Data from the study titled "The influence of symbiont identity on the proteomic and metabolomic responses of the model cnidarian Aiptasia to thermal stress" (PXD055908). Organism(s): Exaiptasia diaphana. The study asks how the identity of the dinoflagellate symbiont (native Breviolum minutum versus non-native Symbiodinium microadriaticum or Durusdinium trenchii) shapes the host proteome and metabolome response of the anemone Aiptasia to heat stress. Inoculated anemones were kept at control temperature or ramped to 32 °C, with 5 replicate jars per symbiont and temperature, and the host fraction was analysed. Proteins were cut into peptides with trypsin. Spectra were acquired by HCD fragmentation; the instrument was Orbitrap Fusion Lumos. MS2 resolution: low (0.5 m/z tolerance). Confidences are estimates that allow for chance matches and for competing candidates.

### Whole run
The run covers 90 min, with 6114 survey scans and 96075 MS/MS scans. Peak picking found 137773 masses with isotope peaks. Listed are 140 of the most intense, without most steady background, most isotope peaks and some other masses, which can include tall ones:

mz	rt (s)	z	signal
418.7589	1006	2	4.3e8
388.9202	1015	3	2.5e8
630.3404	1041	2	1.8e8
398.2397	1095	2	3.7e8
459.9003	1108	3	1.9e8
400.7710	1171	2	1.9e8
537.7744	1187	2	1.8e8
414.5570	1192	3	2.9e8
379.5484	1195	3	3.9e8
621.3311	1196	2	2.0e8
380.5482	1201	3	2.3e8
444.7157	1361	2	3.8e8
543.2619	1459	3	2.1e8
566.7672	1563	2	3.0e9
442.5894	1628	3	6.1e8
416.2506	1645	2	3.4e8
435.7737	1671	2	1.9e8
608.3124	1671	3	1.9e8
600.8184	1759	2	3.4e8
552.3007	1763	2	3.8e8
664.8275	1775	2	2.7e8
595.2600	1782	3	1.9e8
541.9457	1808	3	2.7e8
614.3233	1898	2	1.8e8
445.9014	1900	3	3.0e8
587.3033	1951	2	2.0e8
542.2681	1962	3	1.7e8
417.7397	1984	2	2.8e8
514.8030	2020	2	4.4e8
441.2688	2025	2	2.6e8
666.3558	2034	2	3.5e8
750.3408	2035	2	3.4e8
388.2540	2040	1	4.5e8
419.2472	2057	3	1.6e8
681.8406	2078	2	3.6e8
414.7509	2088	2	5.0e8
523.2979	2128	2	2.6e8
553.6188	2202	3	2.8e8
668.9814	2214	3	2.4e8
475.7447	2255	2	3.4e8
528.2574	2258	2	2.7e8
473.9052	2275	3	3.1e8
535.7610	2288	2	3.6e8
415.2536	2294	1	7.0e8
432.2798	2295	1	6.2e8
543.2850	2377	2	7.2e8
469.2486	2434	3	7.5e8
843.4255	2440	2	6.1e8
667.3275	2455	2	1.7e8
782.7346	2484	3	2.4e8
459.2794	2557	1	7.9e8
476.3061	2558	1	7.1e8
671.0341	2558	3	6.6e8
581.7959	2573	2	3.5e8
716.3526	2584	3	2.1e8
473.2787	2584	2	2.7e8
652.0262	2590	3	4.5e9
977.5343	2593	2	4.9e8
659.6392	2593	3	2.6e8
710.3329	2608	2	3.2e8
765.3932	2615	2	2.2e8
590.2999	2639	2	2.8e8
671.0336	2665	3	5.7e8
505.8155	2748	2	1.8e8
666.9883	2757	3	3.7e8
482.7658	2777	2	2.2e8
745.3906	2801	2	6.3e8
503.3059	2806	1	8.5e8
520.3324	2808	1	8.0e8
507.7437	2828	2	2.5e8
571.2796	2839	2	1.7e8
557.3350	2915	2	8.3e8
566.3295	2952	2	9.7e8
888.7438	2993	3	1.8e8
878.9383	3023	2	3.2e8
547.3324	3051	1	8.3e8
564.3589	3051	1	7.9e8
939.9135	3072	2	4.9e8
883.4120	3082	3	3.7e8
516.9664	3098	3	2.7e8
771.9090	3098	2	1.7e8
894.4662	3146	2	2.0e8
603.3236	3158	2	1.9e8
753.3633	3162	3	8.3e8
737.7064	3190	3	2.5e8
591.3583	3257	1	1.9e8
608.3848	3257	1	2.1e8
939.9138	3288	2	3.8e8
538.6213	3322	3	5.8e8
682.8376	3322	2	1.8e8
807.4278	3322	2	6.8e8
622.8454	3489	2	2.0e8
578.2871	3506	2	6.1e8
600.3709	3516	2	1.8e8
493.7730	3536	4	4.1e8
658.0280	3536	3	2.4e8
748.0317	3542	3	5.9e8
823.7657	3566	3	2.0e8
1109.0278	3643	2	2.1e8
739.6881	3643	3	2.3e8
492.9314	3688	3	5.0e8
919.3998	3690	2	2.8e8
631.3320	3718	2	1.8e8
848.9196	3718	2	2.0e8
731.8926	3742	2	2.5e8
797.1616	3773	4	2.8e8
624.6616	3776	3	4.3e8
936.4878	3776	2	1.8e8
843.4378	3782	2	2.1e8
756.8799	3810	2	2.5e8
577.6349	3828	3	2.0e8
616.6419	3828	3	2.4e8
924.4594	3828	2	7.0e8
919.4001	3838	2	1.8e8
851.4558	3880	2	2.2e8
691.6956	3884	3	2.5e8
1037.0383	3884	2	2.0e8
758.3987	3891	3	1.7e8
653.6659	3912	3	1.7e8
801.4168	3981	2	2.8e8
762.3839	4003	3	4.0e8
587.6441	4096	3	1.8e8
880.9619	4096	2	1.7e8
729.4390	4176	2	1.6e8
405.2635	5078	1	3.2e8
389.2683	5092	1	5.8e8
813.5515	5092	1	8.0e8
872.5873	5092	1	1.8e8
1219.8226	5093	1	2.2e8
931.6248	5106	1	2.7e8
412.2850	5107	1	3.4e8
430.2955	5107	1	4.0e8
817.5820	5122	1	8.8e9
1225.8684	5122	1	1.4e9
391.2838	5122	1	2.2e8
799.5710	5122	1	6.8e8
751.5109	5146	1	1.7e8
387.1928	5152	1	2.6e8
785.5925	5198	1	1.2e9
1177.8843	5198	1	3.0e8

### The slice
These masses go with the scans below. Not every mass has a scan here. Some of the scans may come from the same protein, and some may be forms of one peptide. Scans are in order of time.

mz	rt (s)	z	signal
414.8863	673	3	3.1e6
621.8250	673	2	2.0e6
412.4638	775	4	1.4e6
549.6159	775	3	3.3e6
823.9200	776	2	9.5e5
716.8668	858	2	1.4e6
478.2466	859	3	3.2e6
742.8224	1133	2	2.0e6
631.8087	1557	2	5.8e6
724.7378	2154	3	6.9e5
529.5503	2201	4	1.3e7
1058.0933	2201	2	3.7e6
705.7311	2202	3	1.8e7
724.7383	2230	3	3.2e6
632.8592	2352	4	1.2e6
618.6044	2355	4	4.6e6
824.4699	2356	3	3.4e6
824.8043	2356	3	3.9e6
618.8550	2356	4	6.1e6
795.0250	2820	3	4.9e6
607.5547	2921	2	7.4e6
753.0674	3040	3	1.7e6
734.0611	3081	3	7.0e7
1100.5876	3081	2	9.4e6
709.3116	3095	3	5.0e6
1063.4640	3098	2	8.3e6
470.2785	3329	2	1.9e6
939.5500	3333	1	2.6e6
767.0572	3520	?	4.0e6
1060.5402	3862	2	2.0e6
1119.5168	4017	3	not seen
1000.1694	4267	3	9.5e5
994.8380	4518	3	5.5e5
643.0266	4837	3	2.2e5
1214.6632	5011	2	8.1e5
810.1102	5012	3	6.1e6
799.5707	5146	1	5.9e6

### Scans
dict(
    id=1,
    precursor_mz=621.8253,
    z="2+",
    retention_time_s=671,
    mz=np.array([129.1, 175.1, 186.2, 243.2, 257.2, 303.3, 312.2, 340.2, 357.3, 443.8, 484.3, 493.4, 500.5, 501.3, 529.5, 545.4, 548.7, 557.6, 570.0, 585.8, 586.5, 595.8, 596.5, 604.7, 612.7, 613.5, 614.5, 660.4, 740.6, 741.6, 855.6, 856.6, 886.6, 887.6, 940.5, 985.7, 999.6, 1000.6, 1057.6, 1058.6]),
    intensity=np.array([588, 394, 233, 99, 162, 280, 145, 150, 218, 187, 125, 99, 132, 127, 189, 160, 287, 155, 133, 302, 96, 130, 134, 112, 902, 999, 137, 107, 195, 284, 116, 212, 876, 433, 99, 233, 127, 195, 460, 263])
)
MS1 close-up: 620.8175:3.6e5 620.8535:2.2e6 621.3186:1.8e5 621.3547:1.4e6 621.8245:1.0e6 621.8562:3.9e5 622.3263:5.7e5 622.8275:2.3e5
Match: GKGNPEDLEKR
Confidence: 0.99
From: Heat shock protein 60 (A0A913XXE1)
Marked peaks:
- 175.1: y1
- 186.2: b2
- 243.2: b3
- 303.3: y2
- 340.2: b4-17
- 357.3: b4
- 443.8: y7^2
- 529.5: y9^2
- 545.4: y4
- 612.7: precursor-18^2
- 660.4: y5
- 886.6: y7
- 887.6: y7+i
- 940.5: b9
- 1000.6: y8
- 1057.6: y9
- 1058.6: y9+i

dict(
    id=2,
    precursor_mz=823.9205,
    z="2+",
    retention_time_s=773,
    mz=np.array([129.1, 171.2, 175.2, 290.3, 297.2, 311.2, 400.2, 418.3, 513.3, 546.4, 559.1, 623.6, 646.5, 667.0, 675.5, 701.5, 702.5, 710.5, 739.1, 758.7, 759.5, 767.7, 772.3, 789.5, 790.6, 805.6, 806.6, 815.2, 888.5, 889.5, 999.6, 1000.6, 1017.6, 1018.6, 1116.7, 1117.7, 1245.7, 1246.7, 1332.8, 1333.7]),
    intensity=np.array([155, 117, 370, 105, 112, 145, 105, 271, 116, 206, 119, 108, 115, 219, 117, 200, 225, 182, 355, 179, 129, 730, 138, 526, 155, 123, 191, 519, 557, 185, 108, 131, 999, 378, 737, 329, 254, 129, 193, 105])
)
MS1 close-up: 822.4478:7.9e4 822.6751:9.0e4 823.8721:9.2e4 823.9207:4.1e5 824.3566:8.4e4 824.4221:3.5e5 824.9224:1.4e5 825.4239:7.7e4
Match: IGGSSEVEVNEKKDR
Confidence: 0.99
From: Heat shock protein 60 (A0A913XXE1)
Marked peaks:
- 171.2: b2
- 175.2: y1
- 290.3: y2
- 297.2: b4-18
- 400.2: y3-18
- 418.3: y3
- 513.3: b6-18
- 546.4: y4
- 559.1: y9^2
- 623.6: y10^2
- 667.0: y11^2
- 675.5: y5
- 701.5: y12-18^2
- 710.5: y12^2
- 739.1: y13^2
- 758.7: y14-18^2
- 767.7: y14^2
- 789.5: y6
- 790.6: y6+i
- 815.2: precursor-18^2
- 888.5: y7
- 889.5: y7+i
- 999.6: y8-18
- 1000.6: y8-17
- 1017.6: y8
- 1018.6: y8+i
- 1116.7: y9
- 1117.7: y9+i
- 1245.7: y10
- 1246.7: y10+i
- 1332.8: y11
- 1333.7: y11+i

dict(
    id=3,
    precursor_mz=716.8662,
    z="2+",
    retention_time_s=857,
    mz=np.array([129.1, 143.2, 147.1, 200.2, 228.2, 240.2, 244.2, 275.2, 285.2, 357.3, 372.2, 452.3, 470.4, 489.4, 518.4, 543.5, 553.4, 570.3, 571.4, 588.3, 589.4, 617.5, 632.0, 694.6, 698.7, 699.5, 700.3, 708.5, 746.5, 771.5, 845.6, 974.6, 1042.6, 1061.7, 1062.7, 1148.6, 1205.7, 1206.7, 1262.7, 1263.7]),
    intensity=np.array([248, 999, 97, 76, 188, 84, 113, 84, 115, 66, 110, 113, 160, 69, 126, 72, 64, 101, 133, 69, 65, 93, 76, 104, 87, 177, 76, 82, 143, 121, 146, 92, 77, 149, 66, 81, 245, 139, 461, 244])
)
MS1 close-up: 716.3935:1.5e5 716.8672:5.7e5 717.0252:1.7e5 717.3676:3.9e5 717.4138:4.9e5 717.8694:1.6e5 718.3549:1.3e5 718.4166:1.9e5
Match: [Carbamidomethyl]-IGGSSEVEVNEKK
Confidence: 0.85
From: Heat shock protein 60 (A0A913XXE1)
Marked peaks:
- 129.1: y1-18
- 143.2: a1
- 147.1: y1
- 200.2: a2
- 228.2: b2
- 275.2: y2
- 285.2: b3
- 372.2: b4
- 518.4: y4
- 570.3: b6-18
- 588.3: b6
- 617.5: y5
- 632.0: y12^2
- 746.5: y6
- 845.6: y7
- 974.6: y8
- 1061.7: y9
- 1062.7: y9+i
- 1148.6: y10
- 1205.7: y11
- 1206.7: y11+i
- 1262.7: y12
- 1263.7: y12+i

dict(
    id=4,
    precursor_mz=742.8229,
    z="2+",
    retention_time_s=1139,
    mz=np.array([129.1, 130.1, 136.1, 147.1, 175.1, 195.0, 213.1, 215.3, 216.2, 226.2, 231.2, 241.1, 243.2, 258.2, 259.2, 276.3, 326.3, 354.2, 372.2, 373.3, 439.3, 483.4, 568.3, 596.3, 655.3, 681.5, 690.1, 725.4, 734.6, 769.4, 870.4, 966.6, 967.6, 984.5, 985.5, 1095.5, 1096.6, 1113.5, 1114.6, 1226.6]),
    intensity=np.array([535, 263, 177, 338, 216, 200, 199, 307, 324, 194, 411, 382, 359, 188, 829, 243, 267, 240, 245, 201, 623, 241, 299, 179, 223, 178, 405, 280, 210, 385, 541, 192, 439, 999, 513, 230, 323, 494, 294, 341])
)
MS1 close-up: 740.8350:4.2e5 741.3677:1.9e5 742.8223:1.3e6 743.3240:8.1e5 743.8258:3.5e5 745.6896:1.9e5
Match: EELENTNSEYEK
Confidence: 0.99
From: Heat shock protein 60 (A0A913XXE1)
Marked peaks:
- 129.1: y1-18
- 136.1: Imm-Y
- 147.1: y1
- 231.2: a2
- 241.1: b2-18
- 258.2: y2-18
- 259.2: b2
- 276.3: y2
- 354.2: b3-18
- 372.2: b3
- 439.3: y3
- 568.3: y4
- 655.3: y5
- 769.4: y6
- 870.4: y7
- 984.5: y8
- 985.5: y8+i
- 1095.5: y9-18
- 1113.5: y9
- 1114.6: y9+i
- 1226.6: y10

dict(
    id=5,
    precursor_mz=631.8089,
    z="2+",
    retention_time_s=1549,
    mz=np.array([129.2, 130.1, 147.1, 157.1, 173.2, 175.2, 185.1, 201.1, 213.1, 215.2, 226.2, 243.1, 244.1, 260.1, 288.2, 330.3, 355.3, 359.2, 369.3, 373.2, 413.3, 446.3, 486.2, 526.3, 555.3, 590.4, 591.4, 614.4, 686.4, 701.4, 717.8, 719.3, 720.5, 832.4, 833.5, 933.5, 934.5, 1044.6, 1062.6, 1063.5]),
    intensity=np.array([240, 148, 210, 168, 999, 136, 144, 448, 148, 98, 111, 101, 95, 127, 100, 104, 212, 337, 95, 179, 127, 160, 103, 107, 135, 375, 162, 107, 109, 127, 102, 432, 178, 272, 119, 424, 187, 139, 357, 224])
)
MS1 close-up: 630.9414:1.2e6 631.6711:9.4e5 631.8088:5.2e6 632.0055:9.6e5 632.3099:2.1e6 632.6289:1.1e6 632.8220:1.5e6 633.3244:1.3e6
Match: SLETLEGSSPDK
Confidence: 0.99
From: Heat shock protein 60 (A0A913XXE1)
Marked peaks:
- 129.2: y1-18
- 147.1: y1
- 173.2: a2
- 201.1: b2
- 330.3: b3
- 359.2: y3
- 413.3: b4-18
- 446.3: y4
- 526.3: b5-18
- 590.4: y6
- 591.4: y6+i
- 701.4: y7-18
- 719.3: y7
- 720.5: y7+i
- 832.4: y8
- 833.5: y8+i
- 933.5: y9
- 934.5: y9+i
- 1062.6: y10
- 1063.5: y10+i

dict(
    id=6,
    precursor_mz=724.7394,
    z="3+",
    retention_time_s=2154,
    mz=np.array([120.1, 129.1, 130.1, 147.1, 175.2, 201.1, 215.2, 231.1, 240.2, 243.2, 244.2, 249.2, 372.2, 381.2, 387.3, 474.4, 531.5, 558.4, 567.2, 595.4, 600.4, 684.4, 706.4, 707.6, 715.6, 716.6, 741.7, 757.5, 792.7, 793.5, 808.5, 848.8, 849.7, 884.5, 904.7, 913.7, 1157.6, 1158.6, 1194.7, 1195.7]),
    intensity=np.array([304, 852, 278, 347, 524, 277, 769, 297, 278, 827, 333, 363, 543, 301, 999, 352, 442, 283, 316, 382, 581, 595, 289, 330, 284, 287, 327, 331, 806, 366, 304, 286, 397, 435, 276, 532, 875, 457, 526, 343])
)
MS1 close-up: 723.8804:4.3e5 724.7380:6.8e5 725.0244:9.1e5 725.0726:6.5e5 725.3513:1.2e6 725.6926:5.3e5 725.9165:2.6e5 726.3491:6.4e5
Match: KPLHTIAE[Carbamidomethyl]NAGVEAPLVVEK
Confidence: 0.60
Alternatives: KPLH[Carbamidomethyl]TIAENAGVEAPLVVEK 0.10
The doubt is over which residue is modified.
From: Heat shock protein 60 (A0A913XXE1), if the peptide is right
Marked peaks (first sequence):
- 129.1: y1-18
- 147.1: y1
- 381.2: b7^2
- 474.4: y4
- 531.5: b9^2
- 567.2: b10^2 or b16^3
- 595.4: b11^2
- 684.4: y6
- 706.4: y13^2
- 741.7: y14^2
- 848.8: y16^2
- 884.5: y8

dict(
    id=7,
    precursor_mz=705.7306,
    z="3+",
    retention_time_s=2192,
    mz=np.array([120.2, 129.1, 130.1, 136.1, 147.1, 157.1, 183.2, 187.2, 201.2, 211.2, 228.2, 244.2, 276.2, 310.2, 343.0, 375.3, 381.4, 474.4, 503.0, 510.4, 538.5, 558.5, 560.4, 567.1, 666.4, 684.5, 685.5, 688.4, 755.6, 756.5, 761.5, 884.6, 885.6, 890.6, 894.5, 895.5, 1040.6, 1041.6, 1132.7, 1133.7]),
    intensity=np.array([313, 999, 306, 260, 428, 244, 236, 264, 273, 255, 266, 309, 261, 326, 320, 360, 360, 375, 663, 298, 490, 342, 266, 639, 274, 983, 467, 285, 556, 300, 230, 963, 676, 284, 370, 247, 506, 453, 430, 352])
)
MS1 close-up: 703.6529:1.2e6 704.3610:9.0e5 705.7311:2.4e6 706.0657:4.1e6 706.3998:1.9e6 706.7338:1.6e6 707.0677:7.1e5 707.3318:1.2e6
Match: KPLHTIAENAGVEAPLVVEK
Confidence: 0.99
From: Heat shock protein 60 (A0A913XXE1)
Marked peaks:
- 129.1: y1-18
- 147.1: y1
- 276.2: y2
- 343.0: y6^2
- 375.3: y3
- 381.4: b7^2
- 474.4: y4
- 503.0: b9^2
- 510.4: b15^3
- 538.5: b10^2
- 560.4: b5-17
- 567.1: b11^2
- 666.4: y6-18
- 684.5: y6
- 685.5: y6+i
- 755.6: y7
- 756.5: y7+i
- 761.5: b7
- 884.6: y8
- 885.6: y8+i
- 890.6: b8
- 1040.6: y10
- 1132.7: b11
- 1133.7: b11+i

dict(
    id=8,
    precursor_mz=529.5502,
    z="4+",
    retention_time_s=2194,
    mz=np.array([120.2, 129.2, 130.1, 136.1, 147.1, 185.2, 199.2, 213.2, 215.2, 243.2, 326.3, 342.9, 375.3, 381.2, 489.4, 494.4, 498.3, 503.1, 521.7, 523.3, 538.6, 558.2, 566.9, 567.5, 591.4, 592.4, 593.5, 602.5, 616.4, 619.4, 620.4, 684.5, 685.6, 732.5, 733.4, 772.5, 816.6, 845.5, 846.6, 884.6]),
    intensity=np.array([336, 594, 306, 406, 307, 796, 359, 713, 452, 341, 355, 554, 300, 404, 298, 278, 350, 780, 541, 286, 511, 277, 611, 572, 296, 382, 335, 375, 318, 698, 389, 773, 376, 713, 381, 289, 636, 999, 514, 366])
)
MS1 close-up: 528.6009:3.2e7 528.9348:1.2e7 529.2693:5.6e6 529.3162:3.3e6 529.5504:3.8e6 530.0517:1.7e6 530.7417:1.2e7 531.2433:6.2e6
The same neutral mass as scan 7, in a different charge state and at about the same time. The peaks in common include scan 7's b7^2, b10^2, b11^2, y1, y3, y6 and y8.
Match: KPLHTIAENAGVEAPLVVEK
Confidence: 0.90
From: Heat shock protein 60 (A0A913XXE1)
Marked peaks:
- 129.2: y1-18
- 147.1: y1
- 375.3: y3
- 381.2: b7^2
- 538.6: b10^2
- 558.2: b11-18^2 or b11-17^2
- 566.9: b11^2
- 616.4: b12^2
- 684.5: y6
- 685.6: y6+i
- 884.6: y8

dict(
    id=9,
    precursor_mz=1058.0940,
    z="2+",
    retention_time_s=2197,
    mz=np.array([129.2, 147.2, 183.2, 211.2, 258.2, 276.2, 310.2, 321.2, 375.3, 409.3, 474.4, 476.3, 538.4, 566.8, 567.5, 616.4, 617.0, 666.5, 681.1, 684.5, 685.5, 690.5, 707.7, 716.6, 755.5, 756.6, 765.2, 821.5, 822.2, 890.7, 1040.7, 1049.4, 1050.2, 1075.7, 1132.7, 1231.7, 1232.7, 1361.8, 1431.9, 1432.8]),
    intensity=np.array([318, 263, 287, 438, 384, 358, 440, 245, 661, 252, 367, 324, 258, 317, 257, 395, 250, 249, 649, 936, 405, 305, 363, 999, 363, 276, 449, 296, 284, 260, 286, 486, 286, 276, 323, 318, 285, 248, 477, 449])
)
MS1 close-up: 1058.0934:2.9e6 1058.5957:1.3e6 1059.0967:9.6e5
Same neutral mass as scan 8, in a different charge state and at about the same time. Recurring here: scan 8's b10^2, b11^2, b12^2, y1, y3 and y6.
Match: KPLHTIAENAGVEAPLVVEK
Confidence: 0.99
From: Heat shock protein 60 (A0A913XXE1)
Marked peaks:
- 129.2: y1-18
- 147.2: y1
- 258.2: y2-18
- 276.2: y2
- 321.2: b3-18
- 375.3: y3
- 474.4: y4
- 476.3: b4
- 538.4: b10^2
- 566.8: b11^2
- 616.4: b12^2
- 666.5: y6-18
- 681.1: b13^2
- 684.5: y6
- 685.5: y6+i
- 690.5: b6
- 716.6: b14^2
- 755.5: y7
- 765.2: b15^2
- 821.5: b16^2
- 890.7: b8
- 1040.7: y10
- 1049.4: precursor-18^2
- 1075.7: b10
- 1132.7: b11
- 1231.7: b12
- 1232.7: b12+i
- 1431.9: b14
- 1432.8: b14+i

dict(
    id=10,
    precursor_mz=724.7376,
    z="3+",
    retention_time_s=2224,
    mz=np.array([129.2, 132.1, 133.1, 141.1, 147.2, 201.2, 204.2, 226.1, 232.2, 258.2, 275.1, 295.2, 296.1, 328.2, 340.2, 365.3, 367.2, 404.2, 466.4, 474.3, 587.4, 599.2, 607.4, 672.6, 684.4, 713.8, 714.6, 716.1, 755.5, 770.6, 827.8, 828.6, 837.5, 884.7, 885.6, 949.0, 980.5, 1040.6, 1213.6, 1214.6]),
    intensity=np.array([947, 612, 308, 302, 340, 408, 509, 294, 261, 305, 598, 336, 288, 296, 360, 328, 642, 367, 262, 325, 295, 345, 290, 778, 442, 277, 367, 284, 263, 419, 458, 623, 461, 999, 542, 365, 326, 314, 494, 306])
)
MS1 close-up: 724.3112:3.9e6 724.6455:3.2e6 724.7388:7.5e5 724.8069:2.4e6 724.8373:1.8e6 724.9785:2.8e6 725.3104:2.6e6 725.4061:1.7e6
Relative to scan 9, the neutral mass is about 57.02 Da heavier. Shared peaks include scan 9's y1, y4, y6, y7 and y10.
Match: KPLH[Carbamidomethyl]TIAENAGVEAPLVVEK
Confidence: 0.55
Alternatives: KPLHTIAE[Carbamidomethyl]NAGVEAPLVVEK 0.10
The doubt is over which residue is modified.
From: Heat shock protein 60 (A0A913XXE1), if the peptide is right
Marked peaks (first sequence):
- 129.2: y1-18
- 147.2: y1
- 226.1: b2
- 474.3: y4
- 587.4: y5
- 684.4: y6
- 713.8: y14^2
- 755.5: y7
- 884.7: y8
- 885.6: y8+i
- 949.0: b18^2
- 1040.6: y10

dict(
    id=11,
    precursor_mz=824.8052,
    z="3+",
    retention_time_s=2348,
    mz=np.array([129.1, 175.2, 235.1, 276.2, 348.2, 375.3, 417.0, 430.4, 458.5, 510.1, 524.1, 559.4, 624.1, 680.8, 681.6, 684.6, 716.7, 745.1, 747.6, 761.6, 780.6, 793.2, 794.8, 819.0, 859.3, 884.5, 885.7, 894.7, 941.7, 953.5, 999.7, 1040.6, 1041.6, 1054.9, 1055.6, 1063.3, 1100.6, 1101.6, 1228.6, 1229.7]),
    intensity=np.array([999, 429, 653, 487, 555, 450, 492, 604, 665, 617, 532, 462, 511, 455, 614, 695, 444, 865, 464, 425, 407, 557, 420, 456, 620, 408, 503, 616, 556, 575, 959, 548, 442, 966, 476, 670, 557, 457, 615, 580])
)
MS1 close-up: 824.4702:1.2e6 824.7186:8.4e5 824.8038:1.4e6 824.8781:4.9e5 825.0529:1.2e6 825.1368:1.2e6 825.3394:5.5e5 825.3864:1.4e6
Match: SLRKPLHTIAENAGVEAPLVVEK at M+1
Confidence: 0.99
From: Heat shock protein 60 (A0A913XXE1)
Marked peaks:
- 129.1: y1-18
- 276.2: y2
- 348.2: b6^2
- 375.3: y3
- 417.0: b7^2
- 524.1: b9^2
- 559.4: b10^2
- 624.1: b11^2
- 680.8: b12^2
- 684.6: y6
- 716.7: b13^2
- 745.1: b14^2
- 794.8: b15^2
- 859.3: b16^2
- 884.5: y8
- 894.7: b17^2
- 999.7: b19^2
- 1040.6: y10
- 1041.6: y10+i

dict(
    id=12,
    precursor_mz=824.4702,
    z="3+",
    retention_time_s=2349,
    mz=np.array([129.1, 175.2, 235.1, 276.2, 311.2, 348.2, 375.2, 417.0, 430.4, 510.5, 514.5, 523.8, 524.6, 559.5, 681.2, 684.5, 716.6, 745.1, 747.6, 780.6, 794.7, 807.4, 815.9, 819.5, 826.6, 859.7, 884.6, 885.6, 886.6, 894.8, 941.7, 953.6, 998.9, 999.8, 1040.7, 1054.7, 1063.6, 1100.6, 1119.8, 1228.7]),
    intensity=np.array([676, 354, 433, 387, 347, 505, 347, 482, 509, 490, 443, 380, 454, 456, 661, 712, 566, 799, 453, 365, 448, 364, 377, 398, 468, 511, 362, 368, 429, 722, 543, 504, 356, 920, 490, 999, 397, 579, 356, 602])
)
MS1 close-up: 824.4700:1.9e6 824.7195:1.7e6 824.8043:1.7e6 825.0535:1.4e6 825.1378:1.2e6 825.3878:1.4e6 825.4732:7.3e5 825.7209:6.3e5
Against scan 9, this peptide measures about 356.22 Da heavier. Recurring here: scan 9's y2, y3, y6 and y10. Moved by the same mass, divided by the ion's charge: scan 9's b10^2 to 716.6 (b13^2 here), b11^2 to 745.1 (b14^2 here), b12^2 to 794.7 (b15^2 here), b14^2 to 894.8 (b17^2 here), b16^2 to 999.8 (b19^2 here).
Match: SLRKPLHTIAENAGVEAPLVVEK
Confidence: 0.99
From: Heat shock protein 60 (A0A913XXE1)
Marked peaks:
- 129.1: y1-18
- 276.2: y2
- 348.2: b6^2
- 375.2: y3
- 417.0: b7^2
- 523.8: b9^2
- 559.5: b10^2
- 681.2: b12^2
- 684.5: y6
- 716.6: b13^2
- 745.1: b14^2
- 794.7: b15^2
- 884.6: y8
- 894.8: b17^2
- 999.8: b19^2
- 1040.7: y10

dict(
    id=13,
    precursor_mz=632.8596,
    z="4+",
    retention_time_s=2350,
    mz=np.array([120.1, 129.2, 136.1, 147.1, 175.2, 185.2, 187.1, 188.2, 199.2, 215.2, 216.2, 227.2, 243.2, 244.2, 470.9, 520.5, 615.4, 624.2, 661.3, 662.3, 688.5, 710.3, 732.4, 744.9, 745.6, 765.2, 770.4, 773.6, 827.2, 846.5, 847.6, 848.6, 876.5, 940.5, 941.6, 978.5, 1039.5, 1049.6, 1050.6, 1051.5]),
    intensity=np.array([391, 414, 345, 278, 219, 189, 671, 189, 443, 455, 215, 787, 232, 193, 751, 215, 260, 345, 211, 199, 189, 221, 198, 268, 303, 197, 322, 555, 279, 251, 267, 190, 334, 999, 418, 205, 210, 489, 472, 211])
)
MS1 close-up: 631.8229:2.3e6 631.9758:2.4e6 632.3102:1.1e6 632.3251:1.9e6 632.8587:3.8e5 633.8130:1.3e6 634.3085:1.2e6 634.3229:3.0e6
Match: unidentified

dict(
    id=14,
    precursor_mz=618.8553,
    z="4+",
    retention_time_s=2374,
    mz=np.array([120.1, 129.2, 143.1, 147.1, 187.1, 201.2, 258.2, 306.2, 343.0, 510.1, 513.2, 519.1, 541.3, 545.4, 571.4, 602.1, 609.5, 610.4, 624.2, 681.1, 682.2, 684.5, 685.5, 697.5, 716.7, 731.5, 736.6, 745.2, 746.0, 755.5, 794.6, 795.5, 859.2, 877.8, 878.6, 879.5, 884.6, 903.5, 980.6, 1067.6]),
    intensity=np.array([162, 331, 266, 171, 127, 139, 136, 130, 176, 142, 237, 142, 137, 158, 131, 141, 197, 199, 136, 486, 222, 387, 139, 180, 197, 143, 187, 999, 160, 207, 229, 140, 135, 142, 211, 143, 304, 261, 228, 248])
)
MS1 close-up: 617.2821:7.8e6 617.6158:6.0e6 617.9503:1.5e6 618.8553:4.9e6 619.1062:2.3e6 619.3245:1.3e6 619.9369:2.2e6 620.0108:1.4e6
Match: SLRKPLHTIAENAGVEAPLVVEK at M+1
Confidence: 0.90
From: Heat shock protein 60 (A0A913XXE1)
Marked peaks:
- 129.2: y1-18
- 147.1: y1
- 201.2: b2
- 258.2: y2-18
- 343.0: y6^2
- 624.2: b11^2
- 681.1: b12^2
- 684.5: y6
- 685.5: y6+i
- 716.7: b13^2
- 745.2: b14^2
- 755.5: y7
- 794.6: b15^2
- 859.2: b16^2
- 884.6: y8

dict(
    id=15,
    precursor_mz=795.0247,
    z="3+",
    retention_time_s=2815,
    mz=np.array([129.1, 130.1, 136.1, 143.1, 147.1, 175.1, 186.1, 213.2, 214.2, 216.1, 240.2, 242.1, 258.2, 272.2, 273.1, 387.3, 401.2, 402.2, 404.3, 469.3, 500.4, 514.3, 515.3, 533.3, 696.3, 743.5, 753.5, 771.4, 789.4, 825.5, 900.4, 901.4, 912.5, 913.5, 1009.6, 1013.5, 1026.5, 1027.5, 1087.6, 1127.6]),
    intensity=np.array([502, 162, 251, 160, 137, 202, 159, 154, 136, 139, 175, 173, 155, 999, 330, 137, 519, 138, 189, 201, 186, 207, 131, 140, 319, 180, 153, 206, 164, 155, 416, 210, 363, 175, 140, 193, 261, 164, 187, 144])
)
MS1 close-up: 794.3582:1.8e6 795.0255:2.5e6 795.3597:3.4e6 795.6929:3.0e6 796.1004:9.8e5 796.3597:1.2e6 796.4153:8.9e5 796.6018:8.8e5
Match: C[Pyro-carbamidomethyl]EQIKEELENTNSEYEKEK
Confidence: 0.75
From: Heat shock protein 60 (A0A913XXE1), if the peptide is right
Marked peaks:
- 129.1: y1-18
- 136.1: Imm-Y
- 147.1: y1
- 387.3: y3-17
- 401.2: b3
- 402.2: b3+i
- 404.3: y3
- 514.3: b4
- 533.3: y4
- 696.3: y5
- 753.5: b6-18
- 771.4: b6
- 789.4: precursor-18^3
- 825.5: y6
- 900.4: b7
- 901.4: b7+i
- 912.5: y7
- 913.5: y7+i
- 1009.6: y8-17
- 1013.5: b8
- 1026.5: y8
- 1027.5: y8+i
- 1127.6: y9

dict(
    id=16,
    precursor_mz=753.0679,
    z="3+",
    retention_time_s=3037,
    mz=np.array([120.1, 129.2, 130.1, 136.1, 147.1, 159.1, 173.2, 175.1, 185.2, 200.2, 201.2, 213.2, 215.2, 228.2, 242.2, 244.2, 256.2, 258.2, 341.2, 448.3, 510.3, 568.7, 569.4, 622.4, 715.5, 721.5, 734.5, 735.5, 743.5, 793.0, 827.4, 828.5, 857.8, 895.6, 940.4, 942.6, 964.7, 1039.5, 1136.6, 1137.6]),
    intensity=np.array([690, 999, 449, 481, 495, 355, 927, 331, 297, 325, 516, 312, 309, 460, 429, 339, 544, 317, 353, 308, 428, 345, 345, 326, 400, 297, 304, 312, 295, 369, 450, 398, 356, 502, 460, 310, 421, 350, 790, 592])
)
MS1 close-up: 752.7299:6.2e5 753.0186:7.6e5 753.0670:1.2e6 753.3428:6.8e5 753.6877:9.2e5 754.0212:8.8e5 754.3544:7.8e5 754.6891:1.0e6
Match: SLETLEGSSPD[Carbamidomethyl]KQIGVELVAK
Confidence: 0.40
Alternatives: SLETLEGSSPDK[Carbamidomethyl]QIGVELVAK 0.10; SLETLE[Carbamidomethyl]GSSPDKQIGVELVAK 0.10
The doubt is over which residue is modified.
From: Heat shock protein 60 (A0A913XXE1), if the peptide is right
Marked peaks (first sequence):
- 129.2: y1-18
- 147.1: y1
- 173.2: a2
- 200.2: y2-18
- 201.2: b2
- 510.3: y14^3
- 715.5: y7
- 793.0: y15^2
- 857.8: y16^2
- 964.7: y18^2

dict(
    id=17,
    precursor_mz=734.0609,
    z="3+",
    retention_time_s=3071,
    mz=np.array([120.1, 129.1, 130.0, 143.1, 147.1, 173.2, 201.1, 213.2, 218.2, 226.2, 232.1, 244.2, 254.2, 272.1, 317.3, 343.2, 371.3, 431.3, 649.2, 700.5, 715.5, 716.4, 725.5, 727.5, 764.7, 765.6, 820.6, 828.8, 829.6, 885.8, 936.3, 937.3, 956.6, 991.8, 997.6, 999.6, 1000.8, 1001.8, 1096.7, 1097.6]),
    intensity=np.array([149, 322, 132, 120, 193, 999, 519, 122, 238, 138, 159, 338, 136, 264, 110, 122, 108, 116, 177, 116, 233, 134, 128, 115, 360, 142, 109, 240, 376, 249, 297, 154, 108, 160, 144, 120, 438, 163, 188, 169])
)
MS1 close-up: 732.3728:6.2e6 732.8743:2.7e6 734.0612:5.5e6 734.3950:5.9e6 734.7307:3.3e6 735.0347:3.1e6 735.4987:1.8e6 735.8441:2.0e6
Match: SLETLEGSSPDKQIGVELVAK
Confidence: 0.99
From: Heat shock protein 60 (A0A913XXE1)
Marked peaks:
- 129.1: y1-18
- 147.1: y1
- 173.2: a2
- 201.1: b2
- 218.2: y2
- 317.3: y3
- 431.3: b4
- 649.2: y12^2
- 715.5: y7
- 716.4: y7+i
- 764.7: y15^2
- 885.8: y17^2
- 936.3: y18^2
- 956.6: y9
- 991.8: y19-18^2 or b19^2
- 1000.8: y19^2

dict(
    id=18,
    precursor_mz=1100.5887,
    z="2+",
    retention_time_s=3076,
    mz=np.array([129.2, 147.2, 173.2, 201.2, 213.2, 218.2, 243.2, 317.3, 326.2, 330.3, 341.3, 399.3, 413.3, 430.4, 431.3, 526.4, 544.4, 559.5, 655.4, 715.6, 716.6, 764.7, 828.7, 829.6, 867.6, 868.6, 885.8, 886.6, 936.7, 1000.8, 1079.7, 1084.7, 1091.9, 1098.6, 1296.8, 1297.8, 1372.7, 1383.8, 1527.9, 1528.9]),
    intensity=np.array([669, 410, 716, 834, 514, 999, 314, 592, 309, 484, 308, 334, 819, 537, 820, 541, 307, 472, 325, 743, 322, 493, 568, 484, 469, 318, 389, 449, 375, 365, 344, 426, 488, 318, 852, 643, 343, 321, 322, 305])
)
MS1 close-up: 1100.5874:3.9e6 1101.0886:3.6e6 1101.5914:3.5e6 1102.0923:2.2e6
Same neutral mass as scan 17, at another charge and at about the same time. Recurring here: scan 17's b4, y1, y2, y3, y7, y15^2, y17^2 and y19^2.
Match: SLETLEGSSPDKQIGVELVAK
Confidence: 0.99
From: Heat shock protein 60 (A0A913XXE1)
Marked peaks:
- 129.2: y1-18
- 147.2: y1
- 173.2: a2
- 201.2: b2
- 218.2: y2
- 317.3: y3
- 330.3: b3
- 413.3: b4-18
- 430.4: y4
- 431.3: b4
- 526.4: b5-18
- 544.4: b5
- 559.5: y5
- 655.4: b6-18
- 715.6: y7
- 716.6: y7+i
- 764.7: y15^2
- 828.7: y8
- 885.8: y17^2
- 1000.8: y19^2
- 1084.7: y10
- 1091.9: precursor-18^2
- 1098.6: b11-18
- 1296.8: y12
- 1297.8: y12+i
- 1372.7: b13
- 1383.8: y13
- 1527.9: y15
- 1528.9: y15+i

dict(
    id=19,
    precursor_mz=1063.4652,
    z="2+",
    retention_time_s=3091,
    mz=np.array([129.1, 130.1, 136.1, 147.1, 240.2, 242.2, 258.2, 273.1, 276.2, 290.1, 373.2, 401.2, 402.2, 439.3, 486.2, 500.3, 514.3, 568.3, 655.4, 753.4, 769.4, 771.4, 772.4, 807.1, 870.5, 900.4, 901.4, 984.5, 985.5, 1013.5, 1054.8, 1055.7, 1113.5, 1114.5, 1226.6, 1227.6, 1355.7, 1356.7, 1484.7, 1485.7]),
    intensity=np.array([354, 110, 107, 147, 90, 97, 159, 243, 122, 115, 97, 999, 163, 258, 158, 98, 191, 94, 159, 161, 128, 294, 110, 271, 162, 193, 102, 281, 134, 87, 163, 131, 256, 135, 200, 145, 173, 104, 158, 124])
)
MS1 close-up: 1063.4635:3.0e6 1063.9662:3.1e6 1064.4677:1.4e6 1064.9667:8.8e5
Relative to scan 4, the neutral mass is about 641.28 Da heavier. Recurring here: that scan's y3, y4, y5, y6, y7, y8, y9 and y10. Moved by the same mass: scan 4's b2 to 900.4 (b7 here), b3 to 1013.5 (b8 here).
Match: C[Pyro-carbamidomethyl]EQIKEELENTNSEYEK
Confidence: 0.75
From: Heat shock protein 60 (A0A913XXE1), if the peptide is right
Marked peaks:
- 129.1: y1-18
- 136.1: Imm-Y
- 147.1: y1
- 258.2: y2-18
- 273.1: b2
- 276.2: y2
- 373.2: a3
- 401.2: b3
- 402.2: b3+i
- 439.3: y3
- 486.2: a4
- 514.3: b4
- 568.3: y4
- 655.4: y5
- 753.4: b6-18
- 769.4: y6
- 771.4: b6
- 772.4: b6+i
- 807.1: y13^2
- 870.5: y7
- 900.4: b7
- 901.4: b7+i
- 984.5: y8
- 985.5: y8+i
- 1013.5: b8
- 1054.8: precursor-18^2
- 1113.5: y9
- 1114.5: y9+i
- 1226.6: y10
- 1227.6: y10+i
- 1355.7: y11
- 1356.7: y11+i
- 1484.7: y12
- 1485.7: y12+i

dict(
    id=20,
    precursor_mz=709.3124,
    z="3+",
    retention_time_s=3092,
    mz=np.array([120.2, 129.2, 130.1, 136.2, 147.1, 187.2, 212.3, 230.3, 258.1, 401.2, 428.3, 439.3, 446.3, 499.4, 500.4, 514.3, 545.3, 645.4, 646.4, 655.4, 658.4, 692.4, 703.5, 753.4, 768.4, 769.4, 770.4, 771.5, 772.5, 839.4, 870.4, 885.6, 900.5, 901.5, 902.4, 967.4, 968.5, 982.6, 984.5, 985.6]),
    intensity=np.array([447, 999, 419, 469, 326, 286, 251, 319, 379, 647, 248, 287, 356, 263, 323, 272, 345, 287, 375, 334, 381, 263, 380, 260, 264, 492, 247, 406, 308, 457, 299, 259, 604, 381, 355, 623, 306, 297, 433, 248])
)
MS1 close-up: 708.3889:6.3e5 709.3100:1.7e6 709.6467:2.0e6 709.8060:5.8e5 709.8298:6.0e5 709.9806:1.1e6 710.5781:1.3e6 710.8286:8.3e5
Compared with scan 4, this peptide measures about 641.28 Da heavier. Recurring here: that scan's y1, y3, y5, y6, y7 and y8. Shifted by that mass: that scan's b2 to 900.5 (b7 here).
Match: C[Pyro-carbamidomethyl]EQIKEELENTNSEYEK
Confidence: 0.70
From: Heat shock protein 60 (A0A913XXE1), if the peptide is right
Marked peaks:
- 129.2: y1-18
- 136.2: Imm-Y
- 147.1: y1
- 401.2: b3
- 439.3: y3
- 514.3: b4
- 655.4: y5
- 703.5: precursor-18^3
- 753.4: b6-18
- 769.4: y6
- 770.4: y6+i
- 771.5: b6
- 870.4: y7
- 900.5: b7
- 901.5: b7+i
- 984.5: y8
- 985.6: y8+i

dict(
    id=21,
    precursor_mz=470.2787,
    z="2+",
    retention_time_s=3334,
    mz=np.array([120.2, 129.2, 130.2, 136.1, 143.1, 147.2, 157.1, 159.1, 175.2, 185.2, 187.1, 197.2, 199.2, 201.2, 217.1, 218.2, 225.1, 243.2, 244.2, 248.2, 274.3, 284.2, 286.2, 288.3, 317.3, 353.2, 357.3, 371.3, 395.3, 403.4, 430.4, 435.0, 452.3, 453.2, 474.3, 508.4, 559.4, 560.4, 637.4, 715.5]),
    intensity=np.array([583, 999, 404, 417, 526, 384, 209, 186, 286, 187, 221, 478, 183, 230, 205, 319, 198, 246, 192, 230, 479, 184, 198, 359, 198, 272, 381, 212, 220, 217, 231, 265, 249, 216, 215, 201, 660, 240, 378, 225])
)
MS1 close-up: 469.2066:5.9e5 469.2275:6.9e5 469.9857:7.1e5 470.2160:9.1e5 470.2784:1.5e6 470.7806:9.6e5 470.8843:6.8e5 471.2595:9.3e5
Relative to scan 17, this peptide measures about 1260.62 Da lighter. Recurring here: scan 17's y1, y2, y3 and y7.
Match: [Gln->pyro-Glu]-QIGVELVAK
Confidence: 0.99
From: Heat shock protein 60 (A0A913XXE1)
Marked peaks:
- 129.2: y1-18
- 147.2: y1
- 197.2: a2
- 201.2: y2-17
- 218.2: y2
- 225.1: b2
- 317.3: y3
- 353.2: a4
- 430.4: y4
- 559.4: y5
- 560.4: y5+i
- 715.5: y7

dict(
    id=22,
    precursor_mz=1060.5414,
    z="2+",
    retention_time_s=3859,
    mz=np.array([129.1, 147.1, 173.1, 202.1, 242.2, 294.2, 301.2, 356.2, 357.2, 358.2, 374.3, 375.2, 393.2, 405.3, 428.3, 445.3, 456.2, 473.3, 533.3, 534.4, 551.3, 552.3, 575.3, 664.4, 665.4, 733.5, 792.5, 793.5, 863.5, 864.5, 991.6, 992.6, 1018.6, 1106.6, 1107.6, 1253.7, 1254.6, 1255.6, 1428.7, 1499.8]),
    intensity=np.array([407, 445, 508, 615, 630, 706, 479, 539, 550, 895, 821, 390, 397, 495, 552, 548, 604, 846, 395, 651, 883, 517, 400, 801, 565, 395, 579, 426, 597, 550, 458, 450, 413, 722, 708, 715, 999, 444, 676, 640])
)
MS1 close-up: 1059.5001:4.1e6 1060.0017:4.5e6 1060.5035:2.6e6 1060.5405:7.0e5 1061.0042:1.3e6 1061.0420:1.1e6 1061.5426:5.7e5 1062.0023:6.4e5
Match: LEDIQIQDFGEVGEVSITK
Confidence: 0.60
From: Heat shock protein 60 (A0A913XXE1), if the peptide is right
Marked peaks:
- 129.1: y1-18
- 147.1: y1
- 358.2: b3
- 733.5: y7
- 1018.6: y10

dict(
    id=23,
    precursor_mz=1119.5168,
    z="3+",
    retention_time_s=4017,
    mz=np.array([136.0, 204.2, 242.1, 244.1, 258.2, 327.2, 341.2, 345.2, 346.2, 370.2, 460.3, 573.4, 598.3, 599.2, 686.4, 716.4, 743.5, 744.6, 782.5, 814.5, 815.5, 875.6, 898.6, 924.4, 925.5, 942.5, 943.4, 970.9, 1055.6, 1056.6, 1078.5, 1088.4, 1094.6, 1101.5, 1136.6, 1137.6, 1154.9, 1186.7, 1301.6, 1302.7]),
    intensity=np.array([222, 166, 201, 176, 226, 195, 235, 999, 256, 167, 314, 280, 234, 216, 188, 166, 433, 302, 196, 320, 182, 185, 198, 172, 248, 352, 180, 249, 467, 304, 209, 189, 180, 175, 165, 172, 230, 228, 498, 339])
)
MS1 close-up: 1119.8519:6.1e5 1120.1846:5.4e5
Match: VLQQEGNM[Oxidation]GYDAQNDNYVDMIQAGIIDPTK
Confidence: 0.90
From: Heat shock protein 60 (A0A913XXE1)
Marked peaks:
- 136.0: Imm-Y
- 327.2: y3-18
- 341.2: b3
- 345.2: y3
- 460.3: y4
- 573.4: y5
- 598.3: b5
- 686.4: y6
- 743.5: y7
- 782.5: y14^2
- 814.5: y8
- 815.5: y8+i
- 924.4: y9-18
- 925.5: y9-17
- 942.5: y9
- 943.4: y9+i
- 1055.6: y10
- 1056.6: y10+i
- 1136.6: b10
- 1186.7: y11
- 1301.6: y12
- 1302.7: y12+i

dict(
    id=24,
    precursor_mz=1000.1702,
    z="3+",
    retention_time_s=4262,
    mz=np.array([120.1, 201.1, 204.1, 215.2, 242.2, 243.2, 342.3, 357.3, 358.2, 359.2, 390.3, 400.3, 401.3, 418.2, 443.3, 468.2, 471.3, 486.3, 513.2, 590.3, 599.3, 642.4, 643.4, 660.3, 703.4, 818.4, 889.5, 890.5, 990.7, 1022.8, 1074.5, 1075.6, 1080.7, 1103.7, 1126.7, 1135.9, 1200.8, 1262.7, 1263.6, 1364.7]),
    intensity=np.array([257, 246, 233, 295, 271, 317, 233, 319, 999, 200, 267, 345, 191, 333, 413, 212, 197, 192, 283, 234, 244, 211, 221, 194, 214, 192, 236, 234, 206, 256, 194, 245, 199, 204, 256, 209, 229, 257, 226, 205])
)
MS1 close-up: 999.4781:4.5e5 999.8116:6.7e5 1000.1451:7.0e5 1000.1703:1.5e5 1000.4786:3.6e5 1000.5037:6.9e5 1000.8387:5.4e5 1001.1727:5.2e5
Match: LEDIQIQDFGEVGEVSITKDDM[Oxidation]LFLK
Confidence: 0.90
From: Heat shock protein 60 (A0A913XXE1)
Marked peaks:
- 120.1: Imm-F
- 204.1: y3^2
- 215.2: a2
- 242.2: y2-18
- 243.2: b2
- 358.2: b3
- 359.2: b3+i
- 390.3: y3-17
- 471.3: b4
- 513.2: y8^2 or y13-18^3
- 599.3: b5
- 1022.8: y18^2
- 1074.5: a9
- 1126.7: y9
- 1200.8: y21^2

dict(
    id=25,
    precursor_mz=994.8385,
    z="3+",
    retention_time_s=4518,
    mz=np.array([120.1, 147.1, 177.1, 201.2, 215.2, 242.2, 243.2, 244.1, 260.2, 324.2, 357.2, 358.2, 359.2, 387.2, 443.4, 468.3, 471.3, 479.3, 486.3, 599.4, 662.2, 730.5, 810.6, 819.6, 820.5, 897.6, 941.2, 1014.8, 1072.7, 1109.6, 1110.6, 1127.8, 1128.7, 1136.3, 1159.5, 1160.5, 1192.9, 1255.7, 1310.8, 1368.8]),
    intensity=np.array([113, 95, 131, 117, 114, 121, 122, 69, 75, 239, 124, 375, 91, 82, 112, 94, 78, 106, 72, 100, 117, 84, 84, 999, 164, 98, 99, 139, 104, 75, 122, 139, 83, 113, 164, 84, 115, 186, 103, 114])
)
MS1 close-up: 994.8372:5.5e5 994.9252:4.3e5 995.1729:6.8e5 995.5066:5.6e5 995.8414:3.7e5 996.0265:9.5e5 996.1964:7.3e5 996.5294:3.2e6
Compared with scan 24, this peptide measures about 16.00 Da lighter. Recurring here: that scan's b2, b3, b4 and b5. Shifted by that mass, divided by the ion's charge: scan 24's y9 to 1110.6, y18^2 to 1014.8, y21^2 to 1192.9.
Match: LEDIQIQDFGEVGEVSITKDDMLFLK
Confidence: 0.90
From: Heat shock protein 60 (A0A913XXE1)
Marked peaks:
- 120.1: Imm-F
- 147.1: y1
- 215.2: a2
- 242.2: y2-18
- 243.2: b2
- 260.2: y2
- 358.2: b3
- 359.2: b3+i
- 443.4: a4
- 471.3: b4
- 599.4: b5
- 941.2: y17^2
- 1014.8: y18^2
- 1110.6: y9
- 1136.3: y20^2
- 1159.5: b10
- 1160.5: b10+i
- 1192.9: y21^2
- 1310.8: y11

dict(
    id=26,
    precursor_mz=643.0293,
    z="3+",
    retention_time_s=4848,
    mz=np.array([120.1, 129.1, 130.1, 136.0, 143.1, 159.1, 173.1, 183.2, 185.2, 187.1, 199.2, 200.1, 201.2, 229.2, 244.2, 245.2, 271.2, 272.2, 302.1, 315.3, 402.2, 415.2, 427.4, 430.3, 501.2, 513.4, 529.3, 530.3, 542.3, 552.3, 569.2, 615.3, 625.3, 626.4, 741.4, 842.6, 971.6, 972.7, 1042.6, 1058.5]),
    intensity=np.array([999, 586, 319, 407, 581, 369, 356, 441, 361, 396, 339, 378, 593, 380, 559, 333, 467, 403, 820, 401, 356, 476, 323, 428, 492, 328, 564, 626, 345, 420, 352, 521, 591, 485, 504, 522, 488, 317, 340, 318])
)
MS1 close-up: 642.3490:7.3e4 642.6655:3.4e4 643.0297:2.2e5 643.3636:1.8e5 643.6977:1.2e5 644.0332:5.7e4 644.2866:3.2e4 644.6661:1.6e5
Match: AAGVASLLTTAETVIVDAPK
Confidence: 0.98
From: Heat shock protein 60 (A0A913XXE1)
Marked peaks:
- 143.1: b2
- 200.1: b3
- 244.2: y2
- 315.3: y3
- 430.3: y4
- 529.3: y5
- 552.3: b7-18
- 741.4: y7
- 842.6: y8
- 971.6: y9
- 972.7: y9+i
- 1042.6: y10

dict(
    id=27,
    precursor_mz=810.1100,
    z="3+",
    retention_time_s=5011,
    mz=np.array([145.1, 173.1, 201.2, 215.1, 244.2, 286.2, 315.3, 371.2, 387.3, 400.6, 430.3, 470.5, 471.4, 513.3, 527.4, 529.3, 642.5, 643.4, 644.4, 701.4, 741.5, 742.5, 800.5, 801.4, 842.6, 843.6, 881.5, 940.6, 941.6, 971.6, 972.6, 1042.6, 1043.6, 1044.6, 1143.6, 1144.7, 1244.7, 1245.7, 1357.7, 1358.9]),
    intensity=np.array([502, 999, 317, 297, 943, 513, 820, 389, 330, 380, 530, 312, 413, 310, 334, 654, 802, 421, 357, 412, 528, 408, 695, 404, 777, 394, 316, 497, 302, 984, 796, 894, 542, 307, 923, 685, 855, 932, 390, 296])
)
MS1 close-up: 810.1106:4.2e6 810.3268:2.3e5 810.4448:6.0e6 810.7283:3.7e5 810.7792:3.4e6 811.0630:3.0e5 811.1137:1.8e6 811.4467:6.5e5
Against scan 26, this peptide measures about 501.24 Da heavier. Recurring here: that scan's y2, y3, y4, y5, y7, y8, y9 and y10. Shifted by that mass: scan 26's b3 to 701.4 (b8 here).
Match: TAITDAAGVASLLTTAETVIVDAPK
Confidence: 0.99
From: Heat shock protein 60 (A0A913XXE1)
Marked peaks:
- 145.1: a2
- 173.1: b2
- 244.2: y2
- 286.2: b3
- 315.3: y3
- 387.3: b4
- 430.3: y4
- 527.4: b12-18^2
- 529.3: y5
- 642.5: y6
- 701.4: b8
- 741.5: y7
- 800.5: b9
- 801.4: b9+i
- 842.6: y8
- 843.6: y8+i
- 940.6: b11-18
- 941.6: b11-18+i
- 971.6: y9
- 1042.6: y10
- 1043.6: y10+i
- 1143.6: y11
- 1144.7: y11+i
- 1244.7: y12
- 1357.7: y13
- 1358.9: y13+i

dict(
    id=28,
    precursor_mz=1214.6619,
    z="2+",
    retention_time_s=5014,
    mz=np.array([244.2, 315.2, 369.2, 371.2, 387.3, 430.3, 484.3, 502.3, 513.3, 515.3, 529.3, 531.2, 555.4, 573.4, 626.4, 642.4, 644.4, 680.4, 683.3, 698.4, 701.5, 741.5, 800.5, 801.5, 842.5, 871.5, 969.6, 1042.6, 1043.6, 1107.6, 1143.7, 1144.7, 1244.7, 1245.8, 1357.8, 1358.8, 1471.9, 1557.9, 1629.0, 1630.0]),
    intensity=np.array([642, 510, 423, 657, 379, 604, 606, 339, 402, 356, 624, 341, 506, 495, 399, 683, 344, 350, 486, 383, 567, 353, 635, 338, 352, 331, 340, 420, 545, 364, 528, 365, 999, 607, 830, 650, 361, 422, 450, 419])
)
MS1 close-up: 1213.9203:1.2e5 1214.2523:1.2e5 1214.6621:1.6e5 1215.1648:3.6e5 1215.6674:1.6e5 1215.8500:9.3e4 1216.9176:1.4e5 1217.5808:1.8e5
Same neutral mass as scan 27, at another charge and at about the same time. Recurring here: that scan's y5, y6, y7, y8, y10, y11, y12 and y13.
Match: TAITDAAGVASLLTTAETVIVDAPK
Confidence: 0.99
From: Heat shock protein 60 (A0A913XXE1)
Marked peaks:
- 244.2: y2
- 315.2: y3
- 369.2: b4-18
- 387.3: b4
- 430.3: y4
- 484.3: b5-18
- 502.3: b5
- 529.3: y5
- 555.4: b6-18
- 573.4: b6
- 626.4: b7-18
- 642.4: y6
- 644.4: b7
- 683.3: b8-18
- 701.5: b8
- 741.5: y7
- 800.5: b9
- 801.5: b9+i
- 842.5: y8
- 871.5: b10
- 1042.6: y10
- 1143.7: y11
- 1144.7: y11+i
- 1244.7: y12
- 1245.8: y12+i
- 1357.8: y13
- 1358.8: y13+i
- 1557.9: y15
- 1629.0: y16
- 1630.0: y16+i

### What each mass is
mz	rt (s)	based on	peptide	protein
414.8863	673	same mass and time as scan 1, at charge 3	GKGNPEDLEKR	Heat shock protein 60 (A0A913XXE1)
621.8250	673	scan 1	GKGNPEDLEKR	Heat shock protein 60 (A0A913XXE1)
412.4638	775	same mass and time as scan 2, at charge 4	IGGSSEVEVNEKKDR	Heat shock protein 60 (A0A913XXE1)
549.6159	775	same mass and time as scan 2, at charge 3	IGGSSEVEVNEKKDR	Heat shock protein 60 (A0A913XXE1)
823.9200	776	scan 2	IGGSSEVEVNEKKDR	Heat shock protein 60 (A0A913XXE1)
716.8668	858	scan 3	[Carbamidomethyl]-IGGSSEVEVNEKK	Heat shock protein 60 (A0A913XXE1)
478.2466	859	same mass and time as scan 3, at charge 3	[Carbamidomethyl]-IGGSSEVEVNEKK	Heat shock protein 60 (A0A913XXE1)
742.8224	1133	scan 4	EELENTNSEYEK	Heat shock protein 60 (A0A913XXE1)
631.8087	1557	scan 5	SLETLEGSSPDK	Heat shock protein 60 (A0A913XXE1)
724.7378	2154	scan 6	KPLHTIAE[Carbamidomethyl]NAGVEAPLVVEK (uncertain)	Heat shock protein 60 (A0A913XXE1), if the peptide is right
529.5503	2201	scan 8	KPLHTIAENAGVEAPLVVEK	Heat shock protein 60 (A0A913XXE1)
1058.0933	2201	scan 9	KPLHTIAENAGVEAPLVVEK	Heat shock protein 60 (A0A913XXE1)
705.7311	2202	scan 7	KPLHTIAENAGVEAPLVVEK	Heat shock protein 60 (A0A913XXE1)
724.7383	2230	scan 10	KPLH[Carbamidomethyl]TIAENAGVEAPLVVEK (uncertain)	Heat shock protein 60 (A0A913XXE1), if the peptide is right
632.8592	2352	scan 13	unassigned	-
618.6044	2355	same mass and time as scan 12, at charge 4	SLRKPLHTIAENAGVEAPLVVEK	Heat shock protein 60 (A0A913XXE1)
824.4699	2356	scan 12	SLRKPLHTIAENAGVEAPLVVEK	Heat shock protein 60 (A0A913XXE1)
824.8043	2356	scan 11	SLRKPLHTIAENAGVEAPLVVEK at M+1	Heat shock protein 60 (A0A913XXE1)
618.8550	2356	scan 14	SLRKPLHTIAENAGVEAPLVVEK at M+1	Heat shock protein 60 (A0A913XXE1)
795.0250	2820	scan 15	C[Pyro-carbamidomethyl]EQIKEELENTNSEYEKEK (uncertain)	Heat shock protein 60 (A0A913XXE1), if the peptide is right
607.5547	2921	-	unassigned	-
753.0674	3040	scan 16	SLETLEGSSPD[Carbamidomethyl]KQIGVELVAK (only a guess)	Heat shock protein 60 (A0A913XXE1), if the peptide is right
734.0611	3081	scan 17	SLETLEGSSPDKQIGVELVAK	Heat shock protein 60 (A0A913XXE1)
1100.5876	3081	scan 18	SLETLEGSSPDKQIGVELVAK	Heat shock protein 60 (A0A913XXE1)
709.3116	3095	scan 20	C[Pyro-carbamidomethyl]EQIKEELENTNSEYEK (uncertain)	Heat shock protein 60 (A0A913XXE1), if the peptide is right
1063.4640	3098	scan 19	C[Pyro-carbamidomethyl]EQIKEELENTNSEYEK (uncertain)	Heat shock protein 60 (A0A913XXE1), if the peptide is right
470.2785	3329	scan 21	[Gln->pyro-Glu]-QIGVELVAK	Heat shock protein 60 (A0A913XXE1)
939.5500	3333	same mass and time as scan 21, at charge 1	[Gln->pyro-Glu]-QIGVELVAK	Heat shock protein 60 (A0A913XXE1)
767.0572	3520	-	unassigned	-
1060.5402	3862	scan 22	LEDIQIQDFGEVGEVSITK (uncertain)	Heat shock protein 60 (A0A913XXE1), if the peptide is right
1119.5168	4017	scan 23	VLQQEGNM[Oxidation]GYDAQNDNYVDMIQAGIIDPTK	Heat shock protein 60 (A0A913XXE1)
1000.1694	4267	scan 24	LEDIQIQDFGEVGEVSITKDDM[Oxidation]LFLK	Heat shock protein 60 (A0A913XXE1)
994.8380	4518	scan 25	LEDIQIQDFGEVGEVSITKDDMLFLK	Heat shock protein 60 (A0A913XXE1)
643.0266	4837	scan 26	AAGVASLLTTAETVIVDAPK	Heat shock protein 60 (A0A913XXE1)
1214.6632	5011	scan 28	TAITDAAGVASLLTTAETVIVDAPK	Heat shock protein 60 (A0A913XXE1)
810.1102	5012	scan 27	TAITDAAGVASLLTTAETVIVDAPK	Heat shock protein 60 (A0A913XXE1)
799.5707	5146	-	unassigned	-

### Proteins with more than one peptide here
- Scans 1, 2, 3, 4, 5, 7, 8, 9, 11, 12, 14, 17, 18, 21, 23, 24, 25, 26, 27 and 28: 13 peptides of Heat shock protein 60 (A0A913XXE1). These scans cover residues 344-380, 386-397, 416-430, 460-533 and 537-561 of its 586 residues. Scans 6, 10, 15, 16, 19, 20 and 22 may belong here too.